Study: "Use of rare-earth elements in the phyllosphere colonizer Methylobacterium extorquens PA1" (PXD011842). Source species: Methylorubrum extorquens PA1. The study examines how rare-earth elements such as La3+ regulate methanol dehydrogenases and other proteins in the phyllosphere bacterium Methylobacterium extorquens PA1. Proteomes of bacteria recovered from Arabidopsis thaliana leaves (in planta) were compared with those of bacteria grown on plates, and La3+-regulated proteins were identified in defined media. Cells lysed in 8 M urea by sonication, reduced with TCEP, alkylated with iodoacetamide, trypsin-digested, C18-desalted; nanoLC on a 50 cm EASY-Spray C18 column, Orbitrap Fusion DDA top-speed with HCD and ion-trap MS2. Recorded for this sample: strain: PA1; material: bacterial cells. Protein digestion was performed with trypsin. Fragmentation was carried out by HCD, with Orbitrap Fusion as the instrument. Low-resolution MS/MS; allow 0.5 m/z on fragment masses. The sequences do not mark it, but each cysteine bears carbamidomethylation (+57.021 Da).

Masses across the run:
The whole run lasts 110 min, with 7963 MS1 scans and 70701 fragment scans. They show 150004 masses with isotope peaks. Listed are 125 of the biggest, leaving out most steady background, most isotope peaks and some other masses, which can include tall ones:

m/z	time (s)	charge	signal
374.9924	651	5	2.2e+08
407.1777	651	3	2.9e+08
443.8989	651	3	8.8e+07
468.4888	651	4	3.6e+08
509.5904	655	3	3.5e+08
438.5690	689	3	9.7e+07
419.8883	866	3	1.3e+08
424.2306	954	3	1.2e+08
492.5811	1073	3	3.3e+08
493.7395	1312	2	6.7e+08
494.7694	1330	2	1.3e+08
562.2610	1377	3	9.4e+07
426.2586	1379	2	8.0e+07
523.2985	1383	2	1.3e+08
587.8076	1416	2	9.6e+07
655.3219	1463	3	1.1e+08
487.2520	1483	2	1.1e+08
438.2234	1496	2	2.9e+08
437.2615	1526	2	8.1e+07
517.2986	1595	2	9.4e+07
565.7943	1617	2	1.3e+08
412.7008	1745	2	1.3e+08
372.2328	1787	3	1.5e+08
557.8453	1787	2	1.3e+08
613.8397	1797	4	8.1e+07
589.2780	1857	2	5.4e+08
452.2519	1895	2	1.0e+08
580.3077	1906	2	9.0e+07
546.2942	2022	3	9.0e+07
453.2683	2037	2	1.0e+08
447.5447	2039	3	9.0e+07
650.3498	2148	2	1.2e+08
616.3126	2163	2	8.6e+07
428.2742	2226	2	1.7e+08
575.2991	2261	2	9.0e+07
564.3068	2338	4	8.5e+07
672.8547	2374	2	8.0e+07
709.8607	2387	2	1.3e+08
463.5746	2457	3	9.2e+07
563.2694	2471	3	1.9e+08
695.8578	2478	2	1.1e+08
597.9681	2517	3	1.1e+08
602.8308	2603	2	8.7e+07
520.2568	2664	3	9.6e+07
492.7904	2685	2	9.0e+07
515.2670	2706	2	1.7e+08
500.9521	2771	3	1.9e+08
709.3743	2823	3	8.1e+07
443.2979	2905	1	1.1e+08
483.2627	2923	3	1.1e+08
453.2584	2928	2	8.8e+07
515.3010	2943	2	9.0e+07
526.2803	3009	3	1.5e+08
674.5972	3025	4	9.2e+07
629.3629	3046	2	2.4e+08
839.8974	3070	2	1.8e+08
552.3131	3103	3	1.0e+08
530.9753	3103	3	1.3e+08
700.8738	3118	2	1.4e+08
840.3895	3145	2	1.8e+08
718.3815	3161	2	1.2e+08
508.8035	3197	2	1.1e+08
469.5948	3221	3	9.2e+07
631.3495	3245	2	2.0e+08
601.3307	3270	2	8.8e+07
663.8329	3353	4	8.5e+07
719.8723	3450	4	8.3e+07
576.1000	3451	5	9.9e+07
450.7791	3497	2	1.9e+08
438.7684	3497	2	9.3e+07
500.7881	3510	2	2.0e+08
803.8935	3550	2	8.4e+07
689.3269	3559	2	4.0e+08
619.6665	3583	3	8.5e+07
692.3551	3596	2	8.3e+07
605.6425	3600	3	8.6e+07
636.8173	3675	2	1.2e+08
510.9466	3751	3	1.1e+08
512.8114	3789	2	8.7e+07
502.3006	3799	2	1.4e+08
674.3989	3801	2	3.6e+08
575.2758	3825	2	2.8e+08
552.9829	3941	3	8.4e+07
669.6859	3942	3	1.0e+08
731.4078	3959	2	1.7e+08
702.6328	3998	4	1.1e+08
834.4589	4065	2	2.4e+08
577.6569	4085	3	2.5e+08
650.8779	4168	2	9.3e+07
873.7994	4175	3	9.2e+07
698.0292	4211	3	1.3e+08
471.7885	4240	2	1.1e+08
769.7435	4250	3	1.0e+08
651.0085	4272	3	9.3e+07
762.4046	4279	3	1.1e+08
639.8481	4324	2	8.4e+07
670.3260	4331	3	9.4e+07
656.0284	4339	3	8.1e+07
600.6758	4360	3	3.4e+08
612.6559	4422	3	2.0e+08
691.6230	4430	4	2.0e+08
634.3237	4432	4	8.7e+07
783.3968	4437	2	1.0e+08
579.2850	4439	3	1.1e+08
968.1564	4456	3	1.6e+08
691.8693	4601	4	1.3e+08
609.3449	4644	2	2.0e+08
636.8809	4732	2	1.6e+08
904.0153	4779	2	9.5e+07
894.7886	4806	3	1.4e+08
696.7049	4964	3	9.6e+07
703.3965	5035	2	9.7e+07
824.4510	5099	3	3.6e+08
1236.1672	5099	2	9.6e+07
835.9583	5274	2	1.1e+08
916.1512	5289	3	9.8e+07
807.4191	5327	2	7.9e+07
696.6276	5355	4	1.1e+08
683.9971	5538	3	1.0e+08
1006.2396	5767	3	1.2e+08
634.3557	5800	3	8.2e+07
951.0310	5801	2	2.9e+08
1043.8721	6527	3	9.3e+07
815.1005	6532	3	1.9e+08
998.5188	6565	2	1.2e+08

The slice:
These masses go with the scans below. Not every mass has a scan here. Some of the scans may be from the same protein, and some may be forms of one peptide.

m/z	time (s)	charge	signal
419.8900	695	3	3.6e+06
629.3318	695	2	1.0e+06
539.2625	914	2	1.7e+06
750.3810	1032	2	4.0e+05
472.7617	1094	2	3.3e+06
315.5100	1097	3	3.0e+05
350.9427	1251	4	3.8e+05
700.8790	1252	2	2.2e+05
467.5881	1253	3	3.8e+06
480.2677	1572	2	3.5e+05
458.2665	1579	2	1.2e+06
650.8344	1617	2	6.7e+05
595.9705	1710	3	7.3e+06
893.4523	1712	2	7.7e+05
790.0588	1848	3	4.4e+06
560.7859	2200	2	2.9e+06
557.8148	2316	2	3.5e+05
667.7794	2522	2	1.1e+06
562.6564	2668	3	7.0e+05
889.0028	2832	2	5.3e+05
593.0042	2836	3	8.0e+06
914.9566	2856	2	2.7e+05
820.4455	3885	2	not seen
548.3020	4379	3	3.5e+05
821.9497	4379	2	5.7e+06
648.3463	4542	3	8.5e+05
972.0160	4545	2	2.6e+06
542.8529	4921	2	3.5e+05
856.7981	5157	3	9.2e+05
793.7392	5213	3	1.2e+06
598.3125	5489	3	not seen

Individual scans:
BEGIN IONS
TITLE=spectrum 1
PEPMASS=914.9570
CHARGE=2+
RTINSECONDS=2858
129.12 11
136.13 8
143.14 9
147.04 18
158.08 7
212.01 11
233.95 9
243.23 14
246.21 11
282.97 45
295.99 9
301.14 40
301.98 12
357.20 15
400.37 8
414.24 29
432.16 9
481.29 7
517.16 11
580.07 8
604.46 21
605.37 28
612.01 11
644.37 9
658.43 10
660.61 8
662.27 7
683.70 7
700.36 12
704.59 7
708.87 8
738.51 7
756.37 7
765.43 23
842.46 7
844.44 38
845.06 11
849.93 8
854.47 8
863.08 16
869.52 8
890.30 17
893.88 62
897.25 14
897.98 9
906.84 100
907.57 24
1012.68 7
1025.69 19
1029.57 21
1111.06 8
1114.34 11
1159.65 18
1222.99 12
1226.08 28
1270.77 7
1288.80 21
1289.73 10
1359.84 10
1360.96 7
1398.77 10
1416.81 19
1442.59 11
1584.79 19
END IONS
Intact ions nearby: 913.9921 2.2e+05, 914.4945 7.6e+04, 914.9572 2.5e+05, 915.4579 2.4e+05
Assigned peaks: 147.04 is y1 +K | 246.21 is y2 +V | 604.46 is y6 | 1029.57 is y10 | 580.07 is y11 2+ +E | 644.37 is y12 2+ +E | 143.14 is b1 +[Carbamyl]-V | 301.14 is b3 +SA | 414.24 is b4 +L | 897.25 is b8 | 129.12 is y1-H2O | 357.20 is y3-H2O | 1012.68 is y10-NH3 | 1270.77 is y12-NH3 | 212.01 is b2-H2O | 282.97 is b3-H2O | 906.84 is p-NH3 2+
Suggested sequence: [Carbamyl]-VSALQEEPGRDGTAEVK (prob. 90%)
Protein: Translation initiation factor 2 (TK0001_5588, A0A2N9AXV3, Methylorubrum extorquens)

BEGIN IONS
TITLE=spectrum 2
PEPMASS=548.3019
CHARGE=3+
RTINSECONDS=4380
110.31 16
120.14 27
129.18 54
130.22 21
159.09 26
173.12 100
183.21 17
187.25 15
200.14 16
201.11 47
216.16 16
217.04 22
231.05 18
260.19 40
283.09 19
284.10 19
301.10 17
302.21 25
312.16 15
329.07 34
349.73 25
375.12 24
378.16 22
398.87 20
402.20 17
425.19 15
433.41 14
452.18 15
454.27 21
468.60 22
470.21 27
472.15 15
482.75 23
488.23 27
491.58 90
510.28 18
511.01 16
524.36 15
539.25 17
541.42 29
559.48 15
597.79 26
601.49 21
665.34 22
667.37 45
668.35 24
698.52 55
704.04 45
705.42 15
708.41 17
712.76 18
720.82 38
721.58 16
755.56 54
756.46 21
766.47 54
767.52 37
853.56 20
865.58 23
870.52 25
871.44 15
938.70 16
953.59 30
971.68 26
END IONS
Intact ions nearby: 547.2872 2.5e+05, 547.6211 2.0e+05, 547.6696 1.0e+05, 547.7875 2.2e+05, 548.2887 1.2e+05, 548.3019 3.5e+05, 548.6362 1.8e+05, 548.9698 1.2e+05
Assigned peaks: 260.19 is y2 +LK | 375.12 is y3 +D | 488.23 is y4 +L | 601.49 is y5 +I | 698.52 is y6 +P | 755.56 is y7 +G | 870.52 is y8 +D | 971.68 is y9 +T | 201.11 is b2 +VT | 472.15 is b5 +EAA | 559.48 is b6 +S | 129.18 is y1-H2O | 183.21 is b2-H2O | 312.16 is b3-H2O | 454.27 is b5-H2O | 173.12 is a2 | 302.21 is a3 | 756.46 is y7 iso1 | 871.44 is y8 iso1
Suggested sequence: VTEAASLTDGPILDLK (prob. 99%)
Protein: Translation initiation factor 2 (TK0001_5588, A0A2N9AXV3, Methylorubrum extorquens)

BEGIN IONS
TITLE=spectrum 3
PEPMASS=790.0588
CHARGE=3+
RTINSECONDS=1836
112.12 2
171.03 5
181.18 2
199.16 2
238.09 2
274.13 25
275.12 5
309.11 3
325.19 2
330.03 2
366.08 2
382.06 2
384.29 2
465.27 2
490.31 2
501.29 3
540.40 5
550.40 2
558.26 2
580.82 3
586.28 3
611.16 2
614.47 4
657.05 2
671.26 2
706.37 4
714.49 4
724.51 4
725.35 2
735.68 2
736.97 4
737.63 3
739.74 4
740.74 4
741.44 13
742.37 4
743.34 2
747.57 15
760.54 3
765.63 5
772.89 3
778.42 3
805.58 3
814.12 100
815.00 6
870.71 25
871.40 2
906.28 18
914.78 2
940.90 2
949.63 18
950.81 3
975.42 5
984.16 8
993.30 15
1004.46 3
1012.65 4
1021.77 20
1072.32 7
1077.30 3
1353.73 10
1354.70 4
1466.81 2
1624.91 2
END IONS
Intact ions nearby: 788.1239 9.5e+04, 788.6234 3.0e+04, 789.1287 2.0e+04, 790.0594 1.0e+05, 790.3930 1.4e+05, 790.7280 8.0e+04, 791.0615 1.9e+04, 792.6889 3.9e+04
Assigned peaks: 274.13 is y2 +VR | 614.47 is y5 +PQD | 736.97 is y14 2+ | 765.63 is y15 2+ +G | 814.12 is y16 2+ +P | 870.71 is y17 2+ +L | 580.82 is y17 3+ | 906.28 is y18 2+ +A | 949.63 is y19 2+ +S | 993.30 is y20 2+ +S | 1021.77 is y21 2+ +G | 747.57 is y23 3+ +PT | 384.29 is b5 | 558.26 is b7 +SS | 1353.73 is b16 | 741.44 is y23-H2O 3+ | 309.11 is b4-H2O | 366.08 is b5-H2O | 611.16 is b8-H2O | 1354.70 is b16 iso1
Suggested sequence: AGPTGSSALPGSNAQGSSARPQDVR (prob. 99%)
Protein: a variant or close relative of Translation initiation factor 2 (TK0001_5588, A0A2N9AXV3, Methylorubrum extorquens)

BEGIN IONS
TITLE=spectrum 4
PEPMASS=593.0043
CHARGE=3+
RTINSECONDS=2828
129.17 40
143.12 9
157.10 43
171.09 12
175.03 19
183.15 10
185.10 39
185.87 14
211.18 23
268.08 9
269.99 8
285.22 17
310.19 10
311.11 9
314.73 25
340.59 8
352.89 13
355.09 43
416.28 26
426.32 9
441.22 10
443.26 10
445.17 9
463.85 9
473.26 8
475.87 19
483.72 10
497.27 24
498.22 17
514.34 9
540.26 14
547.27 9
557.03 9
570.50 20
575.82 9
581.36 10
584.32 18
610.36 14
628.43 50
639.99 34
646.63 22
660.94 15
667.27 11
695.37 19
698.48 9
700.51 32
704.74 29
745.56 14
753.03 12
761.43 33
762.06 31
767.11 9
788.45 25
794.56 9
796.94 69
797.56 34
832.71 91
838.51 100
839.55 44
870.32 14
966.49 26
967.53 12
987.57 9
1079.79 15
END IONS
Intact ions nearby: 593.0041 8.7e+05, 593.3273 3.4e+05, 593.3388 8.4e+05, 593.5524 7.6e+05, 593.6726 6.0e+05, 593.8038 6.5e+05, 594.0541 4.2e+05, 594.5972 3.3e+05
Assigned peaks: 175.03 is y1 +R | 416.28 is y4 +AVA | 628.43 is y6 +PD | 838.51 is y8 +PL | 966.49 is y9 +K | 483.72 is y9 2+ | 1079.79 is y10 +L | 540.26 is y10 2+ | 639.99 is y12 2+ +QA | 704.74 is y13 2+ +E | 761.43 is y14 2+ +N | 796.94 is y15 2+ +A | 832.71 is y16 2+ +A | 185.10 is b2 +LA | 698.48 is b7 | 157.10 is a2 or y1-H2O | 575.82 is y11 2+ or b11 2+ | 610.36 is y6-H2O or b6-NH3 | 839.55 is y8 iso1 | 967.53 is y9 iso1
Suggested sequence: LAANEQALKPLPDAVAR (prob. 99%)
Protein: Translation initiation factor 2 (TK0001_5588, A0A2N9AXV3, Methylorubrum extorquens)

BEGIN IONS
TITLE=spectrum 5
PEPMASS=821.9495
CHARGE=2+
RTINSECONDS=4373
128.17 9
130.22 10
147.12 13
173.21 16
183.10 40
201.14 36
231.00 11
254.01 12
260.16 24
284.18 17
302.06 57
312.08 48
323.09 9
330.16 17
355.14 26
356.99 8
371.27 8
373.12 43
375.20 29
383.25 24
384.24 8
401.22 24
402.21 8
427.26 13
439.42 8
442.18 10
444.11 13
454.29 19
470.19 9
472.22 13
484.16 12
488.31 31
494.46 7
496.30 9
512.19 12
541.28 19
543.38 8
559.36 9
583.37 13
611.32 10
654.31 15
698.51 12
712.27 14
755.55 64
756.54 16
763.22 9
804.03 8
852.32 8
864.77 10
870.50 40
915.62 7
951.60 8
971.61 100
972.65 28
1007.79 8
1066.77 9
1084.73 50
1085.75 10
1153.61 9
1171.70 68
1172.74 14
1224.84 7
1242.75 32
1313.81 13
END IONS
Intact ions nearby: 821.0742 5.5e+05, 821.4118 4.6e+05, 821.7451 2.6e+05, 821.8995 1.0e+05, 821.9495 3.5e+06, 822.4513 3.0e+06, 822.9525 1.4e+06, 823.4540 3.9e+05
The same neutral mass as scan 2, at another charge and at about the same time. The peaks in common include scan 2's b6, y2, y3, y4, y6, y7, y8 and y9.
Assigned peaks: 147.12 is y1 +K | 260.16 is y2 +L | 375.20 is y3 +D | 488.31 is y4 +L | 698.51 is y6 +PI | 755.55 is y7 +G | 870.50 is y8 +D | 971.61 is y9 +T | 1084.73 is y10 +L | 1171.70 is y11 +S | 1242.75 is y12 +A | 1313.81 is y13 +A | 201.14 is b2 +VT | 330.16 is b3 +E | 401.22 is b4 +A | 472.22 is b5 +A | 559.36 is b6 +S | 583.37 is y5-H2O | 1153.61 is y11-H2O | 1224.84 is y12-H2O | 183.10 is b2-H2O | 312.08 is b3-H2O | 383.25 is b4-H2O | 454.29 is b5-H2O | 541.28 is b6-H2O | 654.31 is b7-H2O | 173.21 is a2 | 302.06 is a3 | 373.12 is a4 | 402.21 is b4 iso1 | 756.54 is y7 iso1 | 972.65 is y9 iso1 | 1085.75 is y10 iso1 | 1172.74 is y11 iso1
Suggested sequence: VTEAASLTDGPILDLK (prob. 99%)
Protein: Translation initiation factor 2 (TK0001_5588, A0A2N9AXV3, Methylorubrum extorquens)

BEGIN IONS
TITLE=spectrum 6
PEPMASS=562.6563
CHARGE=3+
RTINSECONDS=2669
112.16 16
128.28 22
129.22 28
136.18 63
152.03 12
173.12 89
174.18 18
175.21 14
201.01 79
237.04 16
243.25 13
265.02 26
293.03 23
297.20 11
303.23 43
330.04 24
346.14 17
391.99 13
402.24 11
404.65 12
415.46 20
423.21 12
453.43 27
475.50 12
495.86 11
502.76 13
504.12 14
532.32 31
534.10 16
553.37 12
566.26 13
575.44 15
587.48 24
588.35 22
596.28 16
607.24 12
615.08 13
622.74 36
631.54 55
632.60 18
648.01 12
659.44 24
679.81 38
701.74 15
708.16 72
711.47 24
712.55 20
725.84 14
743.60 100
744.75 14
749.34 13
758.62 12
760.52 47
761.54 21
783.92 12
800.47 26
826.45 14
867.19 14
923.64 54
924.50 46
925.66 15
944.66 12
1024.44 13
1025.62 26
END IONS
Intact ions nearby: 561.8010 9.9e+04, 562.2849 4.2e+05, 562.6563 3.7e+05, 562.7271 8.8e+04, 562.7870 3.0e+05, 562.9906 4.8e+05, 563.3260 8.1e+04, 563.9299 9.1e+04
Assigned peaks: 303.23 is y2 +KR | 659.44 is y6 | 758.62 is y7 +V | 415.46 is y8 2+ +A | 944.66 is y9 +D | 587.48 is y11 2+ +TK | 622.74 is y12 2+ +A | 679.81 is y13 2+ +L | 453.43 is y13 3+ | 708.16 is y14 2+ +G | 743.60 is y15 2+ +A | 201.01 is b2 +SL | 596.28 is b7-H2O | 173.12 is a2
Suggested sequence: SLAGLATKDAVAGLDKR (prob. 99%)
Protein: Translation initiation factor 2 (TK0001_5588, A0A2N9AXV3, Methylorubrum extorquens)

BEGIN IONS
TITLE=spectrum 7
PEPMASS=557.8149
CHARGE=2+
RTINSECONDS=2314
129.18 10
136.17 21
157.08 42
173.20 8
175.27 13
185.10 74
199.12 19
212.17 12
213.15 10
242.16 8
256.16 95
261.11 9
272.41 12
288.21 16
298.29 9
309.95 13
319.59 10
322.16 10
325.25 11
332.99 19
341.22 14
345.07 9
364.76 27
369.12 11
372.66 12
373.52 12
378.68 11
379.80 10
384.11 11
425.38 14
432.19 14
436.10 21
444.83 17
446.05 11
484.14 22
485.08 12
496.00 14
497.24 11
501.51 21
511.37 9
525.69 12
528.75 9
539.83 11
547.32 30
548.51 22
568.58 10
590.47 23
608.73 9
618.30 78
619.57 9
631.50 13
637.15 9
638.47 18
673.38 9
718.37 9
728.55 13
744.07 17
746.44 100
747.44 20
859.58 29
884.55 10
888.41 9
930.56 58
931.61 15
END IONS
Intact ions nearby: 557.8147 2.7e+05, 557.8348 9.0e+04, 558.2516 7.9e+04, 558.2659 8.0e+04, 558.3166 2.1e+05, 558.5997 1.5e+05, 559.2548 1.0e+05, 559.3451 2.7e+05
Assigned peaks: 175.27 is y1 +R | 432.19 is y4 +VAS | 547.32 is y5 +D | 618.30 is y6 +A | 746.44 is y7 +Q | 859.58 is y8 +L | 930.56 is y9 +A | 501.51 is y10 2+ +A | 185.10 is b2 +IA | 256.16 is b3 +A | 369.12 is b4 +L | 341.22 is a4 | 157.08 is a2 or y1-H2O | 747.44 is y7 iso1 | 931.61 is y9 iso1
Suggested sequence: IAALQADVASR (prob. 99%)
Protein: a variant or close relative of Translation initiation factor 2 (TK0001_5588, A0A2N9AXV3, Methylorubrum extorquens)

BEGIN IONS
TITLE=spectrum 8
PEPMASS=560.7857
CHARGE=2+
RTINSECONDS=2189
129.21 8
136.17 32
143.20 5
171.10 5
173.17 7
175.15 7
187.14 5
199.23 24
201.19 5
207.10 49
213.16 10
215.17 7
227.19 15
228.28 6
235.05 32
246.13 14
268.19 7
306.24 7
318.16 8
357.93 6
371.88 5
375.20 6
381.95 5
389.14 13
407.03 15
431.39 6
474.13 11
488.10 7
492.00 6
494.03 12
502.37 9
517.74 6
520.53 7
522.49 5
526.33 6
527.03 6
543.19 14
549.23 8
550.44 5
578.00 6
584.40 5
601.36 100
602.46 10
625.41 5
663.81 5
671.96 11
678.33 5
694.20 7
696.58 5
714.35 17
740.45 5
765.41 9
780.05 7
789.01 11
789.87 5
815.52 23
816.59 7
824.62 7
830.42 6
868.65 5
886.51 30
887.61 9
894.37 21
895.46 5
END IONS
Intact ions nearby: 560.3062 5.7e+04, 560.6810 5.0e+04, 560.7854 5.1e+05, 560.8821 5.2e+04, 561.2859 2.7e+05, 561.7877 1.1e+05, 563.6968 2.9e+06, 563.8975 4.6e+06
Assigned peaks: 175.15 is y1 +R | 246.13 is y2 +A | 375.20 is y3 +E | 601.36 is y5 +PE | 714.35 is y6 +L | 815.52 is y7 +T | 886.51 is y8 +A | 235.05 is b2 +AY | 306.24 is b3 +A | 407.03 is b4 +T | 389.14 is b4-H2O | 502.37 is b5-H2O | 207.10 is a2 | 136.17 is imm Y | 602.46 is y5 iso1 | 816.59 is y7 iso1 | 887.61 is y8 iso1
Suggested sequence: AYATLPEEAR (prob. 99%)
Protein: Translation initiation factor 2 (TK0001_5588, A0A2N9AXV3, Methylorubrum extorquens)

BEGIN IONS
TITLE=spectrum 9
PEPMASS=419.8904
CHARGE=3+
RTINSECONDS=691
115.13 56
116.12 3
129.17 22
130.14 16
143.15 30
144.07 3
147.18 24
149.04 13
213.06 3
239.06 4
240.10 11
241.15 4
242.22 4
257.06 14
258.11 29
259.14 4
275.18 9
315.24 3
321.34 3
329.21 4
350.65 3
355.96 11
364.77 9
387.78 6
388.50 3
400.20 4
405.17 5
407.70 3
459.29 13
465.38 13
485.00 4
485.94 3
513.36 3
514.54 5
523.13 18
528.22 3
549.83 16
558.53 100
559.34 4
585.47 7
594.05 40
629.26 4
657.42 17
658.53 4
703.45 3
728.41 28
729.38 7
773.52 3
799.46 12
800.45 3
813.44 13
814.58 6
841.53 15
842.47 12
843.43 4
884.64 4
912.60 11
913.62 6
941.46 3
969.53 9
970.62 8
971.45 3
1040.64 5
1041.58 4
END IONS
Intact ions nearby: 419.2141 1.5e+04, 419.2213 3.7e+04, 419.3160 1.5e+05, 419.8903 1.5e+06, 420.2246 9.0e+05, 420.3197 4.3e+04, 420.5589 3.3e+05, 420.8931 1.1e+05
Assigned peaks: 147.18 is y1 +K | 275.18 is y2 +Q | 459.29 is y4 +AL | 773.52 is y7 +ANE | 465.38 is y8 2+ +R | 523.13 is y9 2+ +D | 558.53 is y10 2+ +A | 594.05 is y11 2+ +A | 143.15 is b2 +AA | 329.21 is b4 +AD | 799.46 is b8 | 400.20 is b8 2+ | 129.17 is y1-H2O | 258.11 is y2-NH3 | 115.13 is a2 | 800.45 is b8 iso1
Suggested sequence: AAADRANEALQK (prob. 99%)
Protein: Translation initiation factor 2 (TK0001_5588, A0A2N9AXV3, Methylorubrum extorquens)

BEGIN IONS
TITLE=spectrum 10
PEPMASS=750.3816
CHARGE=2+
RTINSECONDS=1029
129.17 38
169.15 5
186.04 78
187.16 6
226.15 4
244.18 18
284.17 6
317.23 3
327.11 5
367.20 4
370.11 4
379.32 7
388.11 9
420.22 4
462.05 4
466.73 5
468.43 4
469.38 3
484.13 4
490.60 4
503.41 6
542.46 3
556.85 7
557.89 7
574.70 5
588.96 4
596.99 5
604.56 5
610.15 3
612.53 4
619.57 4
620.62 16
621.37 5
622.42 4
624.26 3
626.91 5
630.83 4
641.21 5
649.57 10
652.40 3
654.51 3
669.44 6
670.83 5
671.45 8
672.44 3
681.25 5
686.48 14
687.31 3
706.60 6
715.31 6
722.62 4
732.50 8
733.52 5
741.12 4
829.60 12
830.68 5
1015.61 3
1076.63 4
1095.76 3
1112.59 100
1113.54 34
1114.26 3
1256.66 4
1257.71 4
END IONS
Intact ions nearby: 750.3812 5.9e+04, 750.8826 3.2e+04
Assigned peaks: 244.18 is y2 +PK | 503.41 is y5 +AST | 732.50 is y8 +SAA | 829.60 is y9 +P | 1015.61 is y11 +GE | 1112.59 is y12 +P | 556.85 is y12 2+ | 649.57 is y14 2+ +GK | 388.11 is b4 | 542.46 is b6 +PG | 671.45 is b7 +E | 1256.66 is b14 | 129.17 is y1-H2O | 226.15 is y2-H2O | 370.11 is b4-H2O | 468.43 is b5-NH3 | 654.51 is b7-NH3 | 672.44 is b7 iso1 | 830.68 is y9 iso1 | 1113.54 is y12 iso1 | 1257.71 is b14 iso1
Suggested sequence: AMGKPGEPSAAASTPK (prob. 99%)
Protein: Translation initiation factor 2 (TK0001_5588, A0A2N9AXV3, Methylorubrum extorquens)

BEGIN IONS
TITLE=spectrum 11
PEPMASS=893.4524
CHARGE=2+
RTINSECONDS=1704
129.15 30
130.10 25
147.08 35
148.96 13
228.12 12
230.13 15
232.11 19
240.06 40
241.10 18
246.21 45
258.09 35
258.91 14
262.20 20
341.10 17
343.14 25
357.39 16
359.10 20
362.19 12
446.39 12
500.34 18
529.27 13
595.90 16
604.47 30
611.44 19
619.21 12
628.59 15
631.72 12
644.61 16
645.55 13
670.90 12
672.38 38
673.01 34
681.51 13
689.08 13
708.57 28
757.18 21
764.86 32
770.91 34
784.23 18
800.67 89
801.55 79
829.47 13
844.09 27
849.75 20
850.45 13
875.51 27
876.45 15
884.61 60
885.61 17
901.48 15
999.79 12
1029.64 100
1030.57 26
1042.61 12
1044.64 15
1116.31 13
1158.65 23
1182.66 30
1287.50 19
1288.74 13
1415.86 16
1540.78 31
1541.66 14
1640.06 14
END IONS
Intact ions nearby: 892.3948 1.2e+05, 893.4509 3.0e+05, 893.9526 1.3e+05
Compared with scan 1, the neutral mass is about 43.01 Da lighter. Shared peaks include that scan's y1, y2, y6, y10 and y12 2+. Shifted by that mass: scan 1's b3 to 258.09.
Assigned peaks: 147.08 is y1 +K | 246.21 is y2 +V | 446.39 is y4 +AE | 604.47 is y6 +GT | 875.51 is y8 +RD | 1029.64 is y10 +PG | 1158.65 is y11 +E | 644.61 is y12 2+ +E | 1415.86 is y13 +Q | 708.57 is y13 2+ | 764.86 is y14 2+ +L | 800.67 is y15 2+ +A | 844.09 is y16 2+ +S | 258.09 is b3 +VSA | 1182.66 is b11 | 670.90 is b13 2+ +GT | 1540.78 is b15 +AE | 770.91 is b15 2+ | 129.15 is y1-H2O | 228.12 is y2-H2O | 529.27 is y5-H2O | 240.06 is b3-H2O | 611.44 is b6-NH3 | 230.13 is a3 | 884.61 is p-H2O 2+ | 876.45 is y8 iso1 | 1030.57 is y10 iso1 | 1541.66 is b15 iso1
Suggested sequence: VSALQEEPGRDGTAEVK (prob. 99%)
Protein: Translation initiation factor 2 (TK0001_5588, A0A2N9AXV3, Methylorubrum extorquens)

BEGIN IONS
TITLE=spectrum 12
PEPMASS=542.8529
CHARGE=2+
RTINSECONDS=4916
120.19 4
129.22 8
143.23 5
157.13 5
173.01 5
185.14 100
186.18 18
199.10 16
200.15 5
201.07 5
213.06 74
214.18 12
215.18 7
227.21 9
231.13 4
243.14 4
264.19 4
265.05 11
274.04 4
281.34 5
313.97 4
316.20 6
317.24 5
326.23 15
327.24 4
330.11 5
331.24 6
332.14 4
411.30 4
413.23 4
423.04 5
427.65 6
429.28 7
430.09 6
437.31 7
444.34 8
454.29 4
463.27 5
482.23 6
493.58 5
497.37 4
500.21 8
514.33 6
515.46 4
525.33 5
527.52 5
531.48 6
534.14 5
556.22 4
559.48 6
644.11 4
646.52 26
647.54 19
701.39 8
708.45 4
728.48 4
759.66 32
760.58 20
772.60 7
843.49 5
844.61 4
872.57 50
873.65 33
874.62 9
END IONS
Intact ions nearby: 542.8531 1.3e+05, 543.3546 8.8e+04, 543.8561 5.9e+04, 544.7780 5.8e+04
Assigned peaks: 331.24 is y3 +LAK | 444.34 is y4 +I | 559.48 is y5 +D | 646.52 is y6 +S | 759.66 is y7 +L | 872.57 is y8 +L | 213.06 is b2 +VI | 326.23 is b3 +L | 129.22 is y1-H2O | 185.14 is a2 | 411.30 is a4 | 760.58 is y7 iso1 | 873.65 is y8 iso1
Suggested sequence: VILLSDILAK (prob. 99%)
Protein: Putative metallopeptidase (TK0001_3917, A0A2N9AT34, Methylorubrum extorquens)

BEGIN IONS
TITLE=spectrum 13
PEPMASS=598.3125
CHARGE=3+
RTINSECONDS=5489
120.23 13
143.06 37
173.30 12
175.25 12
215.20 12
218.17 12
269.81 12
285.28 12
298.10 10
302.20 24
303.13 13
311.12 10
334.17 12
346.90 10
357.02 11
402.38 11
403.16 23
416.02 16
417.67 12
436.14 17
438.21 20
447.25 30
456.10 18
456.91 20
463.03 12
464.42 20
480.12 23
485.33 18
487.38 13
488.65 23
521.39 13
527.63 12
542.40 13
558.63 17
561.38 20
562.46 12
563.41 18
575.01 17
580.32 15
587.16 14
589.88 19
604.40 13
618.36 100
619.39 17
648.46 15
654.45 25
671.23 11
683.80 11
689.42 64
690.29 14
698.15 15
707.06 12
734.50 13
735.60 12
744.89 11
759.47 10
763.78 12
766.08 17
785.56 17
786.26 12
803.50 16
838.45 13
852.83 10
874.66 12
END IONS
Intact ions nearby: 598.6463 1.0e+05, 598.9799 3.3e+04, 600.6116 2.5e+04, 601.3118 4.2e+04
Assigned peaks: 175.25 is y1 +R | 447.25 is y4 +NAS | 561.38 is y5 +N | 618.36 is y6 +G | 689.42 is y7 +A | 302.20 is b3 +STI | 734.50 is b7 | 120.23 is imm F | 619.39 is y6 iso1 | 690.29 is y7 iso1
Suggested sequence: STIFDAVGTVLAGNNASR (prob. 90%)
Protein: ATPase (KEC54_12250, A0AAX3WL58, Methylorubrum extorquens)

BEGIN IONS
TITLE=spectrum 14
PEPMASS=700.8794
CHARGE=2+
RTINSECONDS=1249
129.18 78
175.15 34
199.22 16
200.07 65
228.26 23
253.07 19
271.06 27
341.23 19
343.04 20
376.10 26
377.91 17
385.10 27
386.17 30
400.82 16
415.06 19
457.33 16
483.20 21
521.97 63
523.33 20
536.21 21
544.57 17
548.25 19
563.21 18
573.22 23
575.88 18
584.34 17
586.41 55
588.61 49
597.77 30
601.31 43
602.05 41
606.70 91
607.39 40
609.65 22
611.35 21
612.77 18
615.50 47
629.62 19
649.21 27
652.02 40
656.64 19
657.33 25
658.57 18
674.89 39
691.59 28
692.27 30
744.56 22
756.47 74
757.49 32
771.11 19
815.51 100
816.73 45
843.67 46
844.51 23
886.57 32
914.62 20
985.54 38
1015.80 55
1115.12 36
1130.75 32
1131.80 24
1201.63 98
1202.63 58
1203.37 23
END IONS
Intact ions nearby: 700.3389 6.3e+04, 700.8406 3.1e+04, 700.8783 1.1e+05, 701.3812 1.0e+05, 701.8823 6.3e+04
Assigned peaks: 175.15 is y1 +R | 544.57 is y5 | 615.50 is y6 +A | 744.56 is y7 +E | 815.51 is y8 +A | 886.57 is y9 +A | 1015.80 is y10 +E | 1130.75 is y11 +D | 1201.63 is y12 +A | 601.31 is y12 2+ | 200.07 is b2 +AK | 271.06 is b3 +A | 386.17 is b4 +D | 586.41 is b6 +EA | 657.33 is b7 +A | 253.07 is b3-H2O | 692.27 is p-H2O 2+ | 1131.80 is y11 iso1 | 1202.63 is y12 iso1
Suggested sequence: AKADEAAEAALGKR (prob. 99%)
Protein: Translation initiation factor 2 (TK0001_5588, A0A2N9AXV3, Methylorubrum extorquens)

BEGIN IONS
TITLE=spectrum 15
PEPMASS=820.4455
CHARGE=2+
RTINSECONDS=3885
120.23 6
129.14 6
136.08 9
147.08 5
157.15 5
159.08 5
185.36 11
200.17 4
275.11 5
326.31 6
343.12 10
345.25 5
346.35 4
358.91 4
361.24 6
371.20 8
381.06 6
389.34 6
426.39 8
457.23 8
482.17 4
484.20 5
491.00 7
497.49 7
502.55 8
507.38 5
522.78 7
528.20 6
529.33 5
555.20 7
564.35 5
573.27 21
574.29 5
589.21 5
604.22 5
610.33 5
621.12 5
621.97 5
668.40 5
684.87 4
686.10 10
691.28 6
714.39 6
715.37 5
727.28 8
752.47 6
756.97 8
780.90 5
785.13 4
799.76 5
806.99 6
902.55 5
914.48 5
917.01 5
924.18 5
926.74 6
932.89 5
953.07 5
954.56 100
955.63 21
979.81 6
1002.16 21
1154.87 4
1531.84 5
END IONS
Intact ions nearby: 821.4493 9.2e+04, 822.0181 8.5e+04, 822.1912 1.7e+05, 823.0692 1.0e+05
Assigned peaks: 361.24 is y3 +SVR | 954.56 is y9 | 185.36 is b2 +LA | 371.20 is b4 +EG | 502.55 is b5 +M | 573.27 is b6 +A | 686.10 is b7 +L | 484.20 is b5-H2O | 555.20 is b6-H2O | 343.12 is a4 or y3-H2O | 574.29 is b6 iso1
Suggested sequence: LAEGMALPATPQVSVR (prob. 90%)
Protein: Putative metallopeptidase (TK0001_3917, A0A2N9AT34, Methylorubrum extorquens)

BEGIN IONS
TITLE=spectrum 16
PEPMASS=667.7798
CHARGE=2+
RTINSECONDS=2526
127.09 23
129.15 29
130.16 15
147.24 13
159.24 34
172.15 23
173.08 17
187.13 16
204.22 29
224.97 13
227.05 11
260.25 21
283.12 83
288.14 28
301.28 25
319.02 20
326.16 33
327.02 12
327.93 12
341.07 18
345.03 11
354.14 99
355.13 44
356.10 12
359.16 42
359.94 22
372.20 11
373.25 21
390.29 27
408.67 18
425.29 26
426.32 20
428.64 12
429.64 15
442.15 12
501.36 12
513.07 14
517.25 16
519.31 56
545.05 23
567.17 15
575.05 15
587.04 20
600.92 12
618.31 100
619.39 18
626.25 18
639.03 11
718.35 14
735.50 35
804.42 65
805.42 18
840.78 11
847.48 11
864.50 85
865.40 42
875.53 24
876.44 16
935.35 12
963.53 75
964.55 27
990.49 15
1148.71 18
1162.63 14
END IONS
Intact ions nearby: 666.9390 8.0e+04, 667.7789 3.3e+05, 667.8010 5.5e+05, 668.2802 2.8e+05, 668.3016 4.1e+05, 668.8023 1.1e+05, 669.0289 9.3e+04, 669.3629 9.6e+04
Assigned peaks: none made
Suggested sequence: unidentified

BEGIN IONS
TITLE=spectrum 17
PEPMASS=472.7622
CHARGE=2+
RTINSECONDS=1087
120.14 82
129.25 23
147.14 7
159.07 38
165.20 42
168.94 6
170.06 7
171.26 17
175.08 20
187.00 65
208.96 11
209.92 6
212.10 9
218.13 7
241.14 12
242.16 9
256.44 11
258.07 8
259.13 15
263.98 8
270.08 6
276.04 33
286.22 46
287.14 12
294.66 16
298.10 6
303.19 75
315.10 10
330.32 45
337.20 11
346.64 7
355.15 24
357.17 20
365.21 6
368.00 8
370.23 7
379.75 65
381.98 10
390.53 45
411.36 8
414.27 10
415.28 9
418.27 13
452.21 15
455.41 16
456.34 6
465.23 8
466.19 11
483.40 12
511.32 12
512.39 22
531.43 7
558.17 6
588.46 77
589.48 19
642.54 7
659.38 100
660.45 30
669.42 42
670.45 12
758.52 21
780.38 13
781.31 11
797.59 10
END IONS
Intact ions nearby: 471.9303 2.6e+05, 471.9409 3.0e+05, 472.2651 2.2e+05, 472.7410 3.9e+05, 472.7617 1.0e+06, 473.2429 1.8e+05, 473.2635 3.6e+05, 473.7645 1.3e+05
Against scan 6, this peptide measures about 741.44 Da lighter. Recurring here: that scan's y2, y6 and y7.
Assigned peaks: 175.08 is y1 +R | 303.19 is y2 +K | 418.27 is y3 +D | 531.43 is y4 +L | 588.46 is y5 +G | 294.66 is y5 2+ | 659.38 is y6 +A | 330.32 is y6 2+ | 758.52 is y7 +V | 379.75 is y7 2+ | 187.00 is b2 +DA | 286.22 is b3 +V | 357.17 is b4 +A | 414.27 is b5 +G | 168.94 is b2-H2O | 170.06 is b2-NH3 | 159.07 is a2 | 258.07 is a3 | 589.48 is y5 iso1 | 660.45 is y6 iso1
Suggested sequence: DAVAGLDKR (prob. 99%)
Protein: Translation initiation factor 2 (TK0001_5588, A0A2N9AXV3, Methylorubrum extorquens)

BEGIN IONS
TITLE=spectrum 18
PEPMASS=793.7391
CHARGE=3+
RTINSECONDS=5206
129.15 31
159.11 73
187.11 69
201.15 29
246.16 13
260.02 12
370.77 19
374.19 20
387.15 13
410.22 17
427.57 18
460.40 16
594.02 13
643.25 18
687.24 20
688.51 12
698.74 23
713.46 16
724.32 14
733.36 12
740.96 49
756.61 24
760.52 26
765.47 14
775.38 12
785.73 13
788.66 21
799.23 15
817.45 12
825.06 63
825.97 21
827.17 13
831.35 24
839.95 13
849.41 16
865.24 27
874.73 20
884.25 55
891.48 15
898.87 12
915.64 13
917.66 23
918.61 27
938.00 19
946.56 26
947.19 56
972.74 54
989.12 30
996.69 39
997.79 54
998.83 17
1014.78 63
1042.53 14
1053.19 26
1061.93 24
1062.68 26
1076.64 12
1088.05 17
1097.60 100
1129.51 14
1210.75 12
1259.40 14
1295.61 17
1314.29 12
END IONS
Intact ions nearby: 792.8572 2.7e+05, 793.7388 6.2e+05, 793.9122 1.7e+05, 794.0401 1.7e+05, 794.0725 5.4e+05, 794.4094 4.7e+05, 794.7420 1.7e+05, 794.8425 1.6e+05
Assigned peaks: 246.16 is y2 +VK | 374.19 is y3 +Q | 760.52 is y7 | 831.35 is y8 +A | 1076.64 is y10 +NM | 825.06 is y15 2+ | 874.73 is y16 2+ +V | 946.56 is y18 2+ +GS | 996.69 is y19 2+ +T | 1061.93 is y20 2+ +E | 187.11 is b2 +SV | 387.15 is b4 +AE | 129.15 is y1-H2O | 159.11 is a2
Suggested sequence: SVAETGSVGDRLMNMASSLVQVK (prob. 99%)
Protein: Translation initiation factor 2 (TK0001_5588, A0A2N9AXV3, Methylorubrum extorquens)

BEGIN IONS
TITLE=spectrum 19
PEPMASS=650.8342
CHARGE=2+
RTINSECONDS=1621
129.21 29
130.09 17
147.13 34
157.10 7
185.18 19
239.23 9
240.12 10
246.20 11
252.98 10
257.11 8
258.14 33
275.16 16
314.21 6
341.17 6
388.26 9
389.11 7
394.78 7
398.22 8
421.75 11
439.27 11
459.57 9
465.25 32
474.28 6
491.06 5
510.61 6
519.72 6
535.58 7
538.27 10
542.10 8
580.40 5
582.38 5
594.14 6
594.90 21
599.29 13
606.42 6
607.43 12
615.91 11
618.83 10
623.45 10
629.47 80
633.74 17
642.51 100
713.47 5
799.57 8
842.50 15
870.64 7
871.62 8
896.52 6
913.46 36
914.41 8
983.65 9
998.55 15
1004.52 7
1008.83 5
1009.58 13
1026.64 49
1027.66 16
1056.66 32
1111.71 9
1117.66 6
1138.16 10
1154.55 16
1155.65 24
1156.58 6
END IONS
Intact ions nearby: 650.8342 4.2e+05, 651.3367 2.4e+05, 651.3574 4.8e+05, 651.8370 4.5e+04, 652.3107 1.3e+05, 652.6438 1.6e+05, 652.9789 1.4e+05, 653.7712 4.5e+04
Compared with scan 9, this peptide measures about 43.00 Da heavier. The peaks in common include scan 9's y1, y2 and y8 2+. Shifted by that mass, divided by the ion's charge: scan 9's b8 to 842.50, b8 2+ to 421.75.
Assigned peaks: 147.13 is y1 +K | 275.16 is y2 +Q | 388.26 is y3 +L | 465.25 is y8 2+ | 257.11 is b3 +[Carbamyl]-AAA | 599.29 is b6 +DRA | 713.47 is b7 +N | 842.50 is b8 +E | 421.75 is b8 2+ | 913.46 is b9 +A | 1026.64 is b10 +L | 1154.55 is b11 +Q | 258.14 is y2-NH3 | 239.23 is b3-H2O | 240.12 is b3-NH3 | 582.38 is b6-NH3 | 896.52 is b9-NH3 | 1009.58 is b10-NH3 | 998.55 is a10 | 914.41 is b9 iso1 | 1027.66 is b10 iso1
Suggested sequence: [Carbamyl]-AAADRANEALQK (prob. 70%)
Protein: Translation initiation factor 2 (TK0001_5588, A0A2N9AXV3, Methylorubrum extorquens), if the peptide is right

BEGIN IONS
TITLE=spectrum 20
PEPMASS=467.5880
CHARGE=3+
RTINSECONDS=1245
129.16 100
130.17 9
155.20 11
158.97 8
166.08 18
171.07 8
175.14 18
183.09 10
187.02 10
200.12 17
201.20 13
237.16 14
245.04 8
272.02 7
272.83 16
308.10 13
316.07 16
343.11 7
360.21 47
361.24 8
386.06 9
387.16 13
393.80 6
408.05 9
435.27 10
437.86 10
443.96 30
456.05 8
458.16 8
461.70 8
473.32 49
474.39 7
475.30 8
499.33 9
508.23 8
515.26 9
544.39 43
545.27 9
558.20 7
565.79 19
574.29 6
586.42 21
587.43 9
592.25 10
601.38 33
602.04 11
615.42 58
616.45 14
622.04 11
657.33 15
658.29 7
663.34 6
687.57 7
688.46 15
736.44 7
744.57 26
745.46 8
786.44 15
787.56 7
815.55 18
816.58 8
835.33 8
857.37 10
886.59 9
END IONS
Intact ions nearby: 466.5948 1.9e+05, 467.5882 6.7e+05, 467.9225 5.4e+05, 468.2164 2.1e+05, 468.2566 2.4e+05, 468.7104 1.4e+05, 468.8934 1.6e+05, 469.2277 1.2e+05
The same neutral mass as scan 14, in a different charge state and at about the same time. Shared peaks include that scan's b7, y1, y5, y6, y7, y8, y9 and y12 2+.
Assigned peaks: 175.14 is y1 +R | 360.21 is y3 +GK | 473.32 is y4 +L | 237.16 is y4 2+ | 544.39 is y5 +A | 615.42 is y6 +A | 744.57 is y7 +E | 815.55 is y8 +A | 886.59 is y9 +A | 443.96 is y9 2+ | 508.23 is y10 2+ +E | 565.79 is y11 2+ +D | 601.38 is y12 2+ +A | 200.12 is b2 +AK | 515.26 is b5 +ADE | 586.42 is b6 +A | 657.33 is b7 +A | 786.44 is b8 +E | 393.80 is b8 2+ | 857.37 is b9 +A | 183.09 is b2-NH3 | 272.83 is y5 2+ or y8 3+ | 461.70 is p-H2O 3+ | 361.24 is y3 iso1 | 474.39 is y4 iso1 | 545.27 is y5 iso1 | 587.43 is b6 iso1 | 616.45 is y6 iso1 | 658.29 is b7 iso1 | 745.46 is y7 iso1 | 787.56 is b8 iso1 | 816.58 is y8 iso1
Suggested sequence: AKADEAAEAALGKR (prob. 99%)
Protein: Translation initiation factor 2 (TK0001_5588, A0A2N9AXV3, Methylorubrum extorquens)

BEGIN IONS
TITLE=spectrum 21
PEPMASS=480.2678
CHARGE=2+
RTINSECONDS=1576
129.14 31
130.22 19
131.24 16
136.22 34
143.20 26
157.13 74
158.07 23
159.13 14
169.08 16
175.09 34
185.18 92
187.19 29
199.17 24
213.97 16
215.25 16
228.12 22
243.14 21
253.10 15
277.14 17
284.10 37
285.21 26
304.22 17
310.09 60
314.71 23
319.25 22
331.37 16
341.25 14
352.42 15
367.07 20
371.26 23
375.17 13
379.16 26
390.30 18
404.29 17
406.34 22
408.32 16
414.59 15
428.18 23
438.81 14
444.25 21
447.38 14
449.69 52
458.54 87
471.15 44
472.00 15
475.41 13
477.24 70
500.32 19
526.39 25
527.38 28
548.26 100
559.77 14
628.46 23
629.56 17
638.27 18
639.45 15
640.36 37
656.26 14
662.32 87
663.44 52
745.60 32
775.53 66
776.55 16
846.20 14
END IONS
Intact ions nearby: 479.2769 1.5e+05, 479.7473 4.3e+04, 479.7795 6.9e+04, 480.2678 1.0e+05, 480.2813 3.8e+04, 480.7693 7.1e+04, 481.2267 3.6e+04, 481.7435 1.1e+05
Assigned peaks: 175.09 is y1 +R | 319.25 is y3 +SG | 390.30 is y4 +A | 477.24 is y5 +S | 548.26 is y6 +A | 662.32 is y7 +N | 775.53 is y8 +L | 185.18 is b2 +LA | 157.13 is a2 or y1-H2O | 471.15 is p-H2O 2+ | 776.55 is y8 iso1
Suggested sequence: LALNASASGR (prob. 99%)
Protein: ATPase (KEC54_12250, A0AAX3WL58, Methylorubrum extorquens)

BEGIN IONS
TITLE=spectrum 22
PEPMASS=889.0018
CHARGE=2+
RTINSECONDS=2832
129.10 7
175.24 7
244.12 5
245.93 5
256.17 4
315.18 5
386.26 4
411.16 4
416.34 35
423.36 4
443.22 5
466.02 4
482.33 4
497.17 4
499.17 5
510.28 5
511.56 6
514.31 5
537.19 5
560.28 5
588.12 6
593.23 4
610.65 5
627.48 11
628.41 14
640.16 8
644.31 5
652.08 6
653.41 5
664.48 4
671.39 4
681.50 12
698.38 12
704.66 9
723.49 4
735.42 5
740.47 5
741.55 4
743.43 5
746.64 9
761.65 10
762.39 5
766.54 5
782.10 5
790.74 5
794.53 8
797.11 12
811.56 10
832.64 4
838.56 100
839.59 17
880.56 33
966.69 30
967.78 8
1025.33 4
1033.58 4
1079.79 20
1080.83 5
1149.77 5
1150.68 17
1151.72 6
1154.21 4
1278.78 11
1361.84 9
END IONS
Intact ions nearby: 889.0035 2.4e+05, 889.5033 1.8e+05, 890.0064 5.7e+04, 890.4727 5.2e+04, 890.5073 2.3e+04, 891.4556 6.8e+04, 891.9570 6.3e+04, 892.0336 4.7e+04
The same neutral mass as scan 4, in a different charge state and at about the same time. Recurring here: scan 4's y8, y9, y10, y12 2+, y13 2+, y14 2+, y15 2+ and y16 2+.
Assigned peaks: 175.24 is y1 +R | 416.34 is y4 +AVA | 628.41 is y6 +PD | 741.55 is y7 +L | 838.56 is y8 +P | 966.69 is y9 +K | 1079.79 is y10 +L | 1150.68 is y11 +A | 1278.78 is y12 +Q | 640.16 is y12 2+ | 704.66 is y13 2+ +E | 761.65 is y14 2+ +N | 797.11 is y15 2+ +A | 832.64 is y16 2+ +A | 256.17 is b3 +LAA | 627.48 is b6 +NEQ | 698.38 is b7 +A | 811.56 is b8 +L | 1149.77 is b11 +KPL | 1361.84 is b13 +PD | 514.31 is y5-NH3 | 723.49 is y7-H2O | 482.33 is b5-NH3 | 794.53 is b8-NH3 | 681.50 is b7-NH3 or b13 2+ | 839.59 is y8 iso1 | 967.78 is y9 iso1 | 1080.83 is y10 iso1 | 1151.72 is y11 iso1
Suggested sequence: LAANEQALKPLPDAVAR (prob. 99%)
Protein: Translation initiation factor 2 (TK0001_5588, A0A2N9AXV3, Methylorubrum extorquens)

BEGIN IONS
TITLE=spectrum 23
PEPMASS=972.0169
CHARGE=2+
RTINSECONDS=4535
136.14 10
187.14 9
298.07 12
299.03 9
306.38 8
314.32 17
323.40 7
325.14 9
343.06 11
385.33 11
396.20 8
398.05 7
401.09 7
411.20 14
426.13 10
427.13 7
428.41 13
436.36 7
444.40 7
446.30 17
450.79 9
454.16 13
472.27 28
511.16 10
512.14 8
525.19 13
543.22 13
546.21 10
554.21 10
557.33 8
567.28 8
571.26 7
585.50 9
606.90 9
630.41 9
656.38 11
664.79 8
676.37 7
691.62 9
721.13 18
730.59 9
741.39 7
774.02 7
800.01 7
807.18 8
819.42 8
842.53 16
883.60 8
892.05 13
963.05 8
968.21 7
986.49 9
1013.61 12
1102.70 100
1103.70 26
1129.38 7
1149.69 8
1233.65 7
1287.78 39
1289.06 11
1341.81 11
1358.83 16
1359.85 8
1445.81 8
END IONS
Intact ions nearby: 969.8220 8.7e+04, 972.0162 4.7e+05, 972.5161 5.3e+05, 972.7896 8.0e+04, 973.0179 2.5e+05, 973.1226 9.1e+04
Assigned peaks: 446.30 is y4 | 630.41 is y6 +AL | 842.53 is y8 +PD | 1102.70 is y10 +PY | 1287.78 is y12 +GQ | 1358.83 is y13 +A | 343.06 is b4 | 585.50 is b6 +LE | 656.38 is b7 +A | 1341.81 is y13-NH3 | 325.14 is b4-H2O | 567.28 is b6-H2O | 557.33 is a6 | 428.41 is a5 or y4-H2O | 963.05 is p-H2O 2+ | 136.14 is imm Y | 1103.70 is y10 iso1 | 1359.85 is y13 iso1
Suggested sequence: IASALEAGQPYPDALASLR (prob. 85%)
Protein: Translation initiation factor 2 (TK0001_5588, A0A2N9AXV3, Methylorubrum extorquens)

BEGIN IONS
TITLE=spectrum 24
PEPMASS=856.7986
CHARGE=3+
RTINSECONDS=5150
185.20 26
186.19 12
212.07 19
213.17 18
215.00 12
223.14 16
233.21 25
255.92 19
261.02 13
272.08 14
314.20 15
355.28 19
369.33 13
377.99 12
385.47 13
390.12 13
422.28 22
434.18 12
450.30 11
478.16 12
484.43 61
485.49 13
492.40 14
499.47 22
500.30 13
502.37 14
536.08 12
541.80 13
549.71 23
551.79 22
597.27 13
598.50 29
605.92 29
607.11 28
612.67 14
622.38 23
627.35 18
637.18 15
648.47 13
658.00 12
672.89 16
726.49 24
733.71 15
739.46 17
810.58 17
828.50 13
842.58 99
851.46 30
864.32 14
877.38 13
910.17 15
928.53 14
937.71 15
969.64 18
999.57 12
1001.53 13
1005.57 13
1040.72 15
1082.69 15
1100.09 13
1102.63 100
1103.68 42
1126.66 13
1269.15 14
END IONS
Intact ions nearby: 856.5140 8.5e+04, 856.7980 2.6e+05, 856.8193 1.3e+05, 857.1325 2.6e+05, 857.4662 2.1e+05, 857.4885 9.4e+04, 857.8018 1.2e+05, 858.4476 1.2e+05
Assigned peaks: 842.58 is y8 | 1005.57 is y9 +Y | 1102.63 is y10 +P | 551.79 is y10 2+ | 355.28 is b4 | 739.46 is b7 +DRI | 810.58 is b8 +A | 605.92 is b12 2+ | 864.32 is b17 2+ | 185.20 is a2 | 1103.68 is y10 iso1
Suggested sequence: IVAADRIASALEAGQPYPDALASLR (prob. 90%)
Protein: Translation initiation factor 2 (TK0001_5588, A0A2N9AXV3, Methylorubrum extorquens)

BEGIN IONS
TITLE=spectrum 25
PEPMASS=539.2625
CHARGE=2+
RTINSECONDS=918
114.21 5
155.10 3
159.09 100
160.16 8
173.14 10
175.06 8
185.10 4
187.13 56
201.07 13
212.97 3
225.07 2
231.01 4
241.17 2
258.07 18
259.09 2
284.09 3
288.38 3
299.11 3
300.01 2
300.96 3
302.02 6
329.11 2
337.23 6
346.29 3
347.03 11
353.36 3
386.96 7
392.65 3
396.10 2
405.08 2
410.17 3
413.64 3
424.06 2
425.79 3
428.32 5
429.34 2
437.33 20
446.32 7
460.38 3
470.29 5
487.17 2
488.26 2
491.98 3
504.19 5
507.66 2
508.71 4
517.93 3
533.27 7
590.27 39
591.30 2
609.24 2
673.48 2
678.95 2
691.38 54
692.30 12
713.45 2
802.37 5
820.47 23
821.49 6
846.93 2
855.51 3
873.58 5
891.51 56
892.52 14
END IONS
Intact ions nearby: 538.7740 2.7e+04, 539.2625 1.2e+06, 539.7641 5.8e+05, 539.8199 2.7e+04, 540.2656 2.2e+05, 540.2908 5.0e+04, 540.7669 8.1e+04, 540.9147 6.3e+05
Assigned peaks: 175.06 is y1 +R | 347.03 is y3 +GD | 533.27 is y5 +SV | 590.27 is y6 +G | 691.38 is y7 +T | 346.29 is y7 2+ | 820.47 is y8 +E | 891.51 is y9 +A | 187.13 is b2 +SV | 258.07 is b3 +A | 488.26 is b5 +ET | 428.32 is y4-H2O | 673.48 is y7-H2O | 802.37 is y8-H2O | 437.33 is y9-H2O 2+ | 470.29 is b5-H2O | 159.09 is a2 | 591.30 is y6 iso1 | 692.30 is y7 iso1 | 821.49 is y8 iso1 | 892.52 is y9 iso1
Suggested sequence: SVAETGSVGDR (prob. 99%)
Protein: Translation initiation factor 2 (TK0001_5588, A0A2N9AXV3, Methylorubrum extorquens)

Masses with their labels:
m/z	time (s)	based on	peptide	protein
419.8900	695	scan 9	AAADRANEALQK	Translation initiation factor 2 (A0A2N9AXV3)
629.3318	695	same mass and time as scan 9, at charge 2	AAADRANEALQK	Translation initiation factor 2 (A0A2N9AXV3)
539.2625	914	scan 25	SVAETGSVGDR	Translation initiation factor 2 (A0A2N9AXV3)
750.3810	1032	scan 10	AMGKPGEPSAAASTPK	Translation initiation factor 2 (A0A2N9AXV3)
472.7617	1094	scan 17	DAVAGLDKR	Translation initiation factor 2 (A0A2N9AXV3)
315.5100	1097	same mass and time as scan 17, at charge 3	DAVAGLDKR	Translation initiation factor 2 (A0A2N9AXV3)
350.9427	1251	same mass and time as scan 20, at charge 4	AKADEAAEAALGKR	Translation initiation factor 2 (A0A2N9AXV3)
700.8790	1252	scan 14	AKADEAAEAALGKR	Translation initiation factor 2 (A0A2N9AXV3)
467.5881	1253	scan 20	AKADEAAEAALGKR	Translation initiation factor 2 (A0A2N9AXV3)
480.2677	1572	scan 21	LALNASASGR	ATPase (A0AAX3WL58)
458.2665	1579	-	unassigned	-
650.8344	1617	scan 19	[Carbamyl]-AAADRANEALQK (uncertain)	Translation initiation factor 2 (A0A2N9AXV3), if the peptide is right
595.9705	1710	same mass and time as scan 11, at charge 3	VSALQEEPGRDGTAEVK	Translation initiation factor 2 (A0A2N9AXV3)
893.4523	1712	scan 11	VSALQEEPGRDGTAEVK	Translation initiation factor 2 (A0A2N9AXV3)
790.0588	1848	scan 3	AGPTGSSALPGSNAQGSSARPQDVR	a variant or close relative of Translation initiation factor 2 (A0A2N9AXV3)
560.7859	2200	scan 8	AYATLPEEAR	Translation initiation factor 2 (A0A2N9AXV3)
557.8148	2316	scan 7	IAALQADVASR	a variant or close relative of Translation initiation factor 2 (A0A2N9AXV3)
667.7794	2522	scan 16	unassigned	-
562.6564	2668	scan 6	SLAGLATKDAVAGLDKR	Translation initiation factor 2 (A0A2N9AXV3)
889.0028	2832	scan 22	LAANEQALKPLPDAVAR	Translation initiation factor 2 (A0A2N9AXV3)
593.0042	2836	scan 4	LAANEQALKPLPDAVAR	Translation initiation factor 2 (A0A2N9AXV3)
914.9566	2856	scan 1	[Carbamyl]-VSALQEEPGRDGTAEVK	Translation initiation factor 2 (A0A2N9AXV3)
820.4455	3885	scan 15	LAEGMALPATPQVSVR	Putative metallopeptidase (A0A2N9AT34)
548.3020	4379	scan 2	VTEAASLTDGPILDLK	Translation initiation factor 2 (A0A2N9AXV3)
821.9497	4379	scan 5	VTEAASLTDGPILDLK	Translation initiation factor 2 (A0A2N9AXV3)
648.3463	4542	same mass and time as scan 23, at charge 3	IASALEAGQPYPDALASLR	Translation initiation factor 2 (A0A2N9AXV3)
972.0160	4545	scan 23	IASALEAGQPYPDALASLR	Translation initiation factor 2 (A0A2N9AXV3)
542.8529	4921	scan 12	VILLSDILAK	Putative metallopeptidase (A0A2N9AT34)
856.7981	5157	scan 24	IVAADRIASALEAGQPYPDALASLR	Translation initiation factor 2 (A0A2N9AXV3)
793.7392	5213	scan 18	SVAETGSVGDRLMNMASSLVQVK	Translation initiation factor 2 (A0A2N9AXV3)
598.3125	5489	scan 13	STIFDAVGTVLAGNNASR	ATPase (A0AAX3WL58)

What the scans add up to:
- Scans 1, 2, 3, 4, 5, 6, 7, 8, 9, 10, 11, 14, 17, 18, 20, 22, 23, 24 and 25: 15 peptides of Translation initiation factor 2 (TK0001_5588, A0A2N9AXV3, Methylorubrum extorquens) or of its close relatives. Scan 19 may belong here too.
- Scans 12 and 15: 2 peptides of Putative metallopeptidase (TK0001_3917, A0A2N9AT34, Methylorubrum extorquens). These scans cover residues 168-183 and 198-207 of its 378 residues.
- Scans 13 and 21: 2 peptides of ATPase (KEC54_12250, A0AAX3WL58, Methylorubrum extorquens). These scans cover residues 37-64 of its 1159 residues.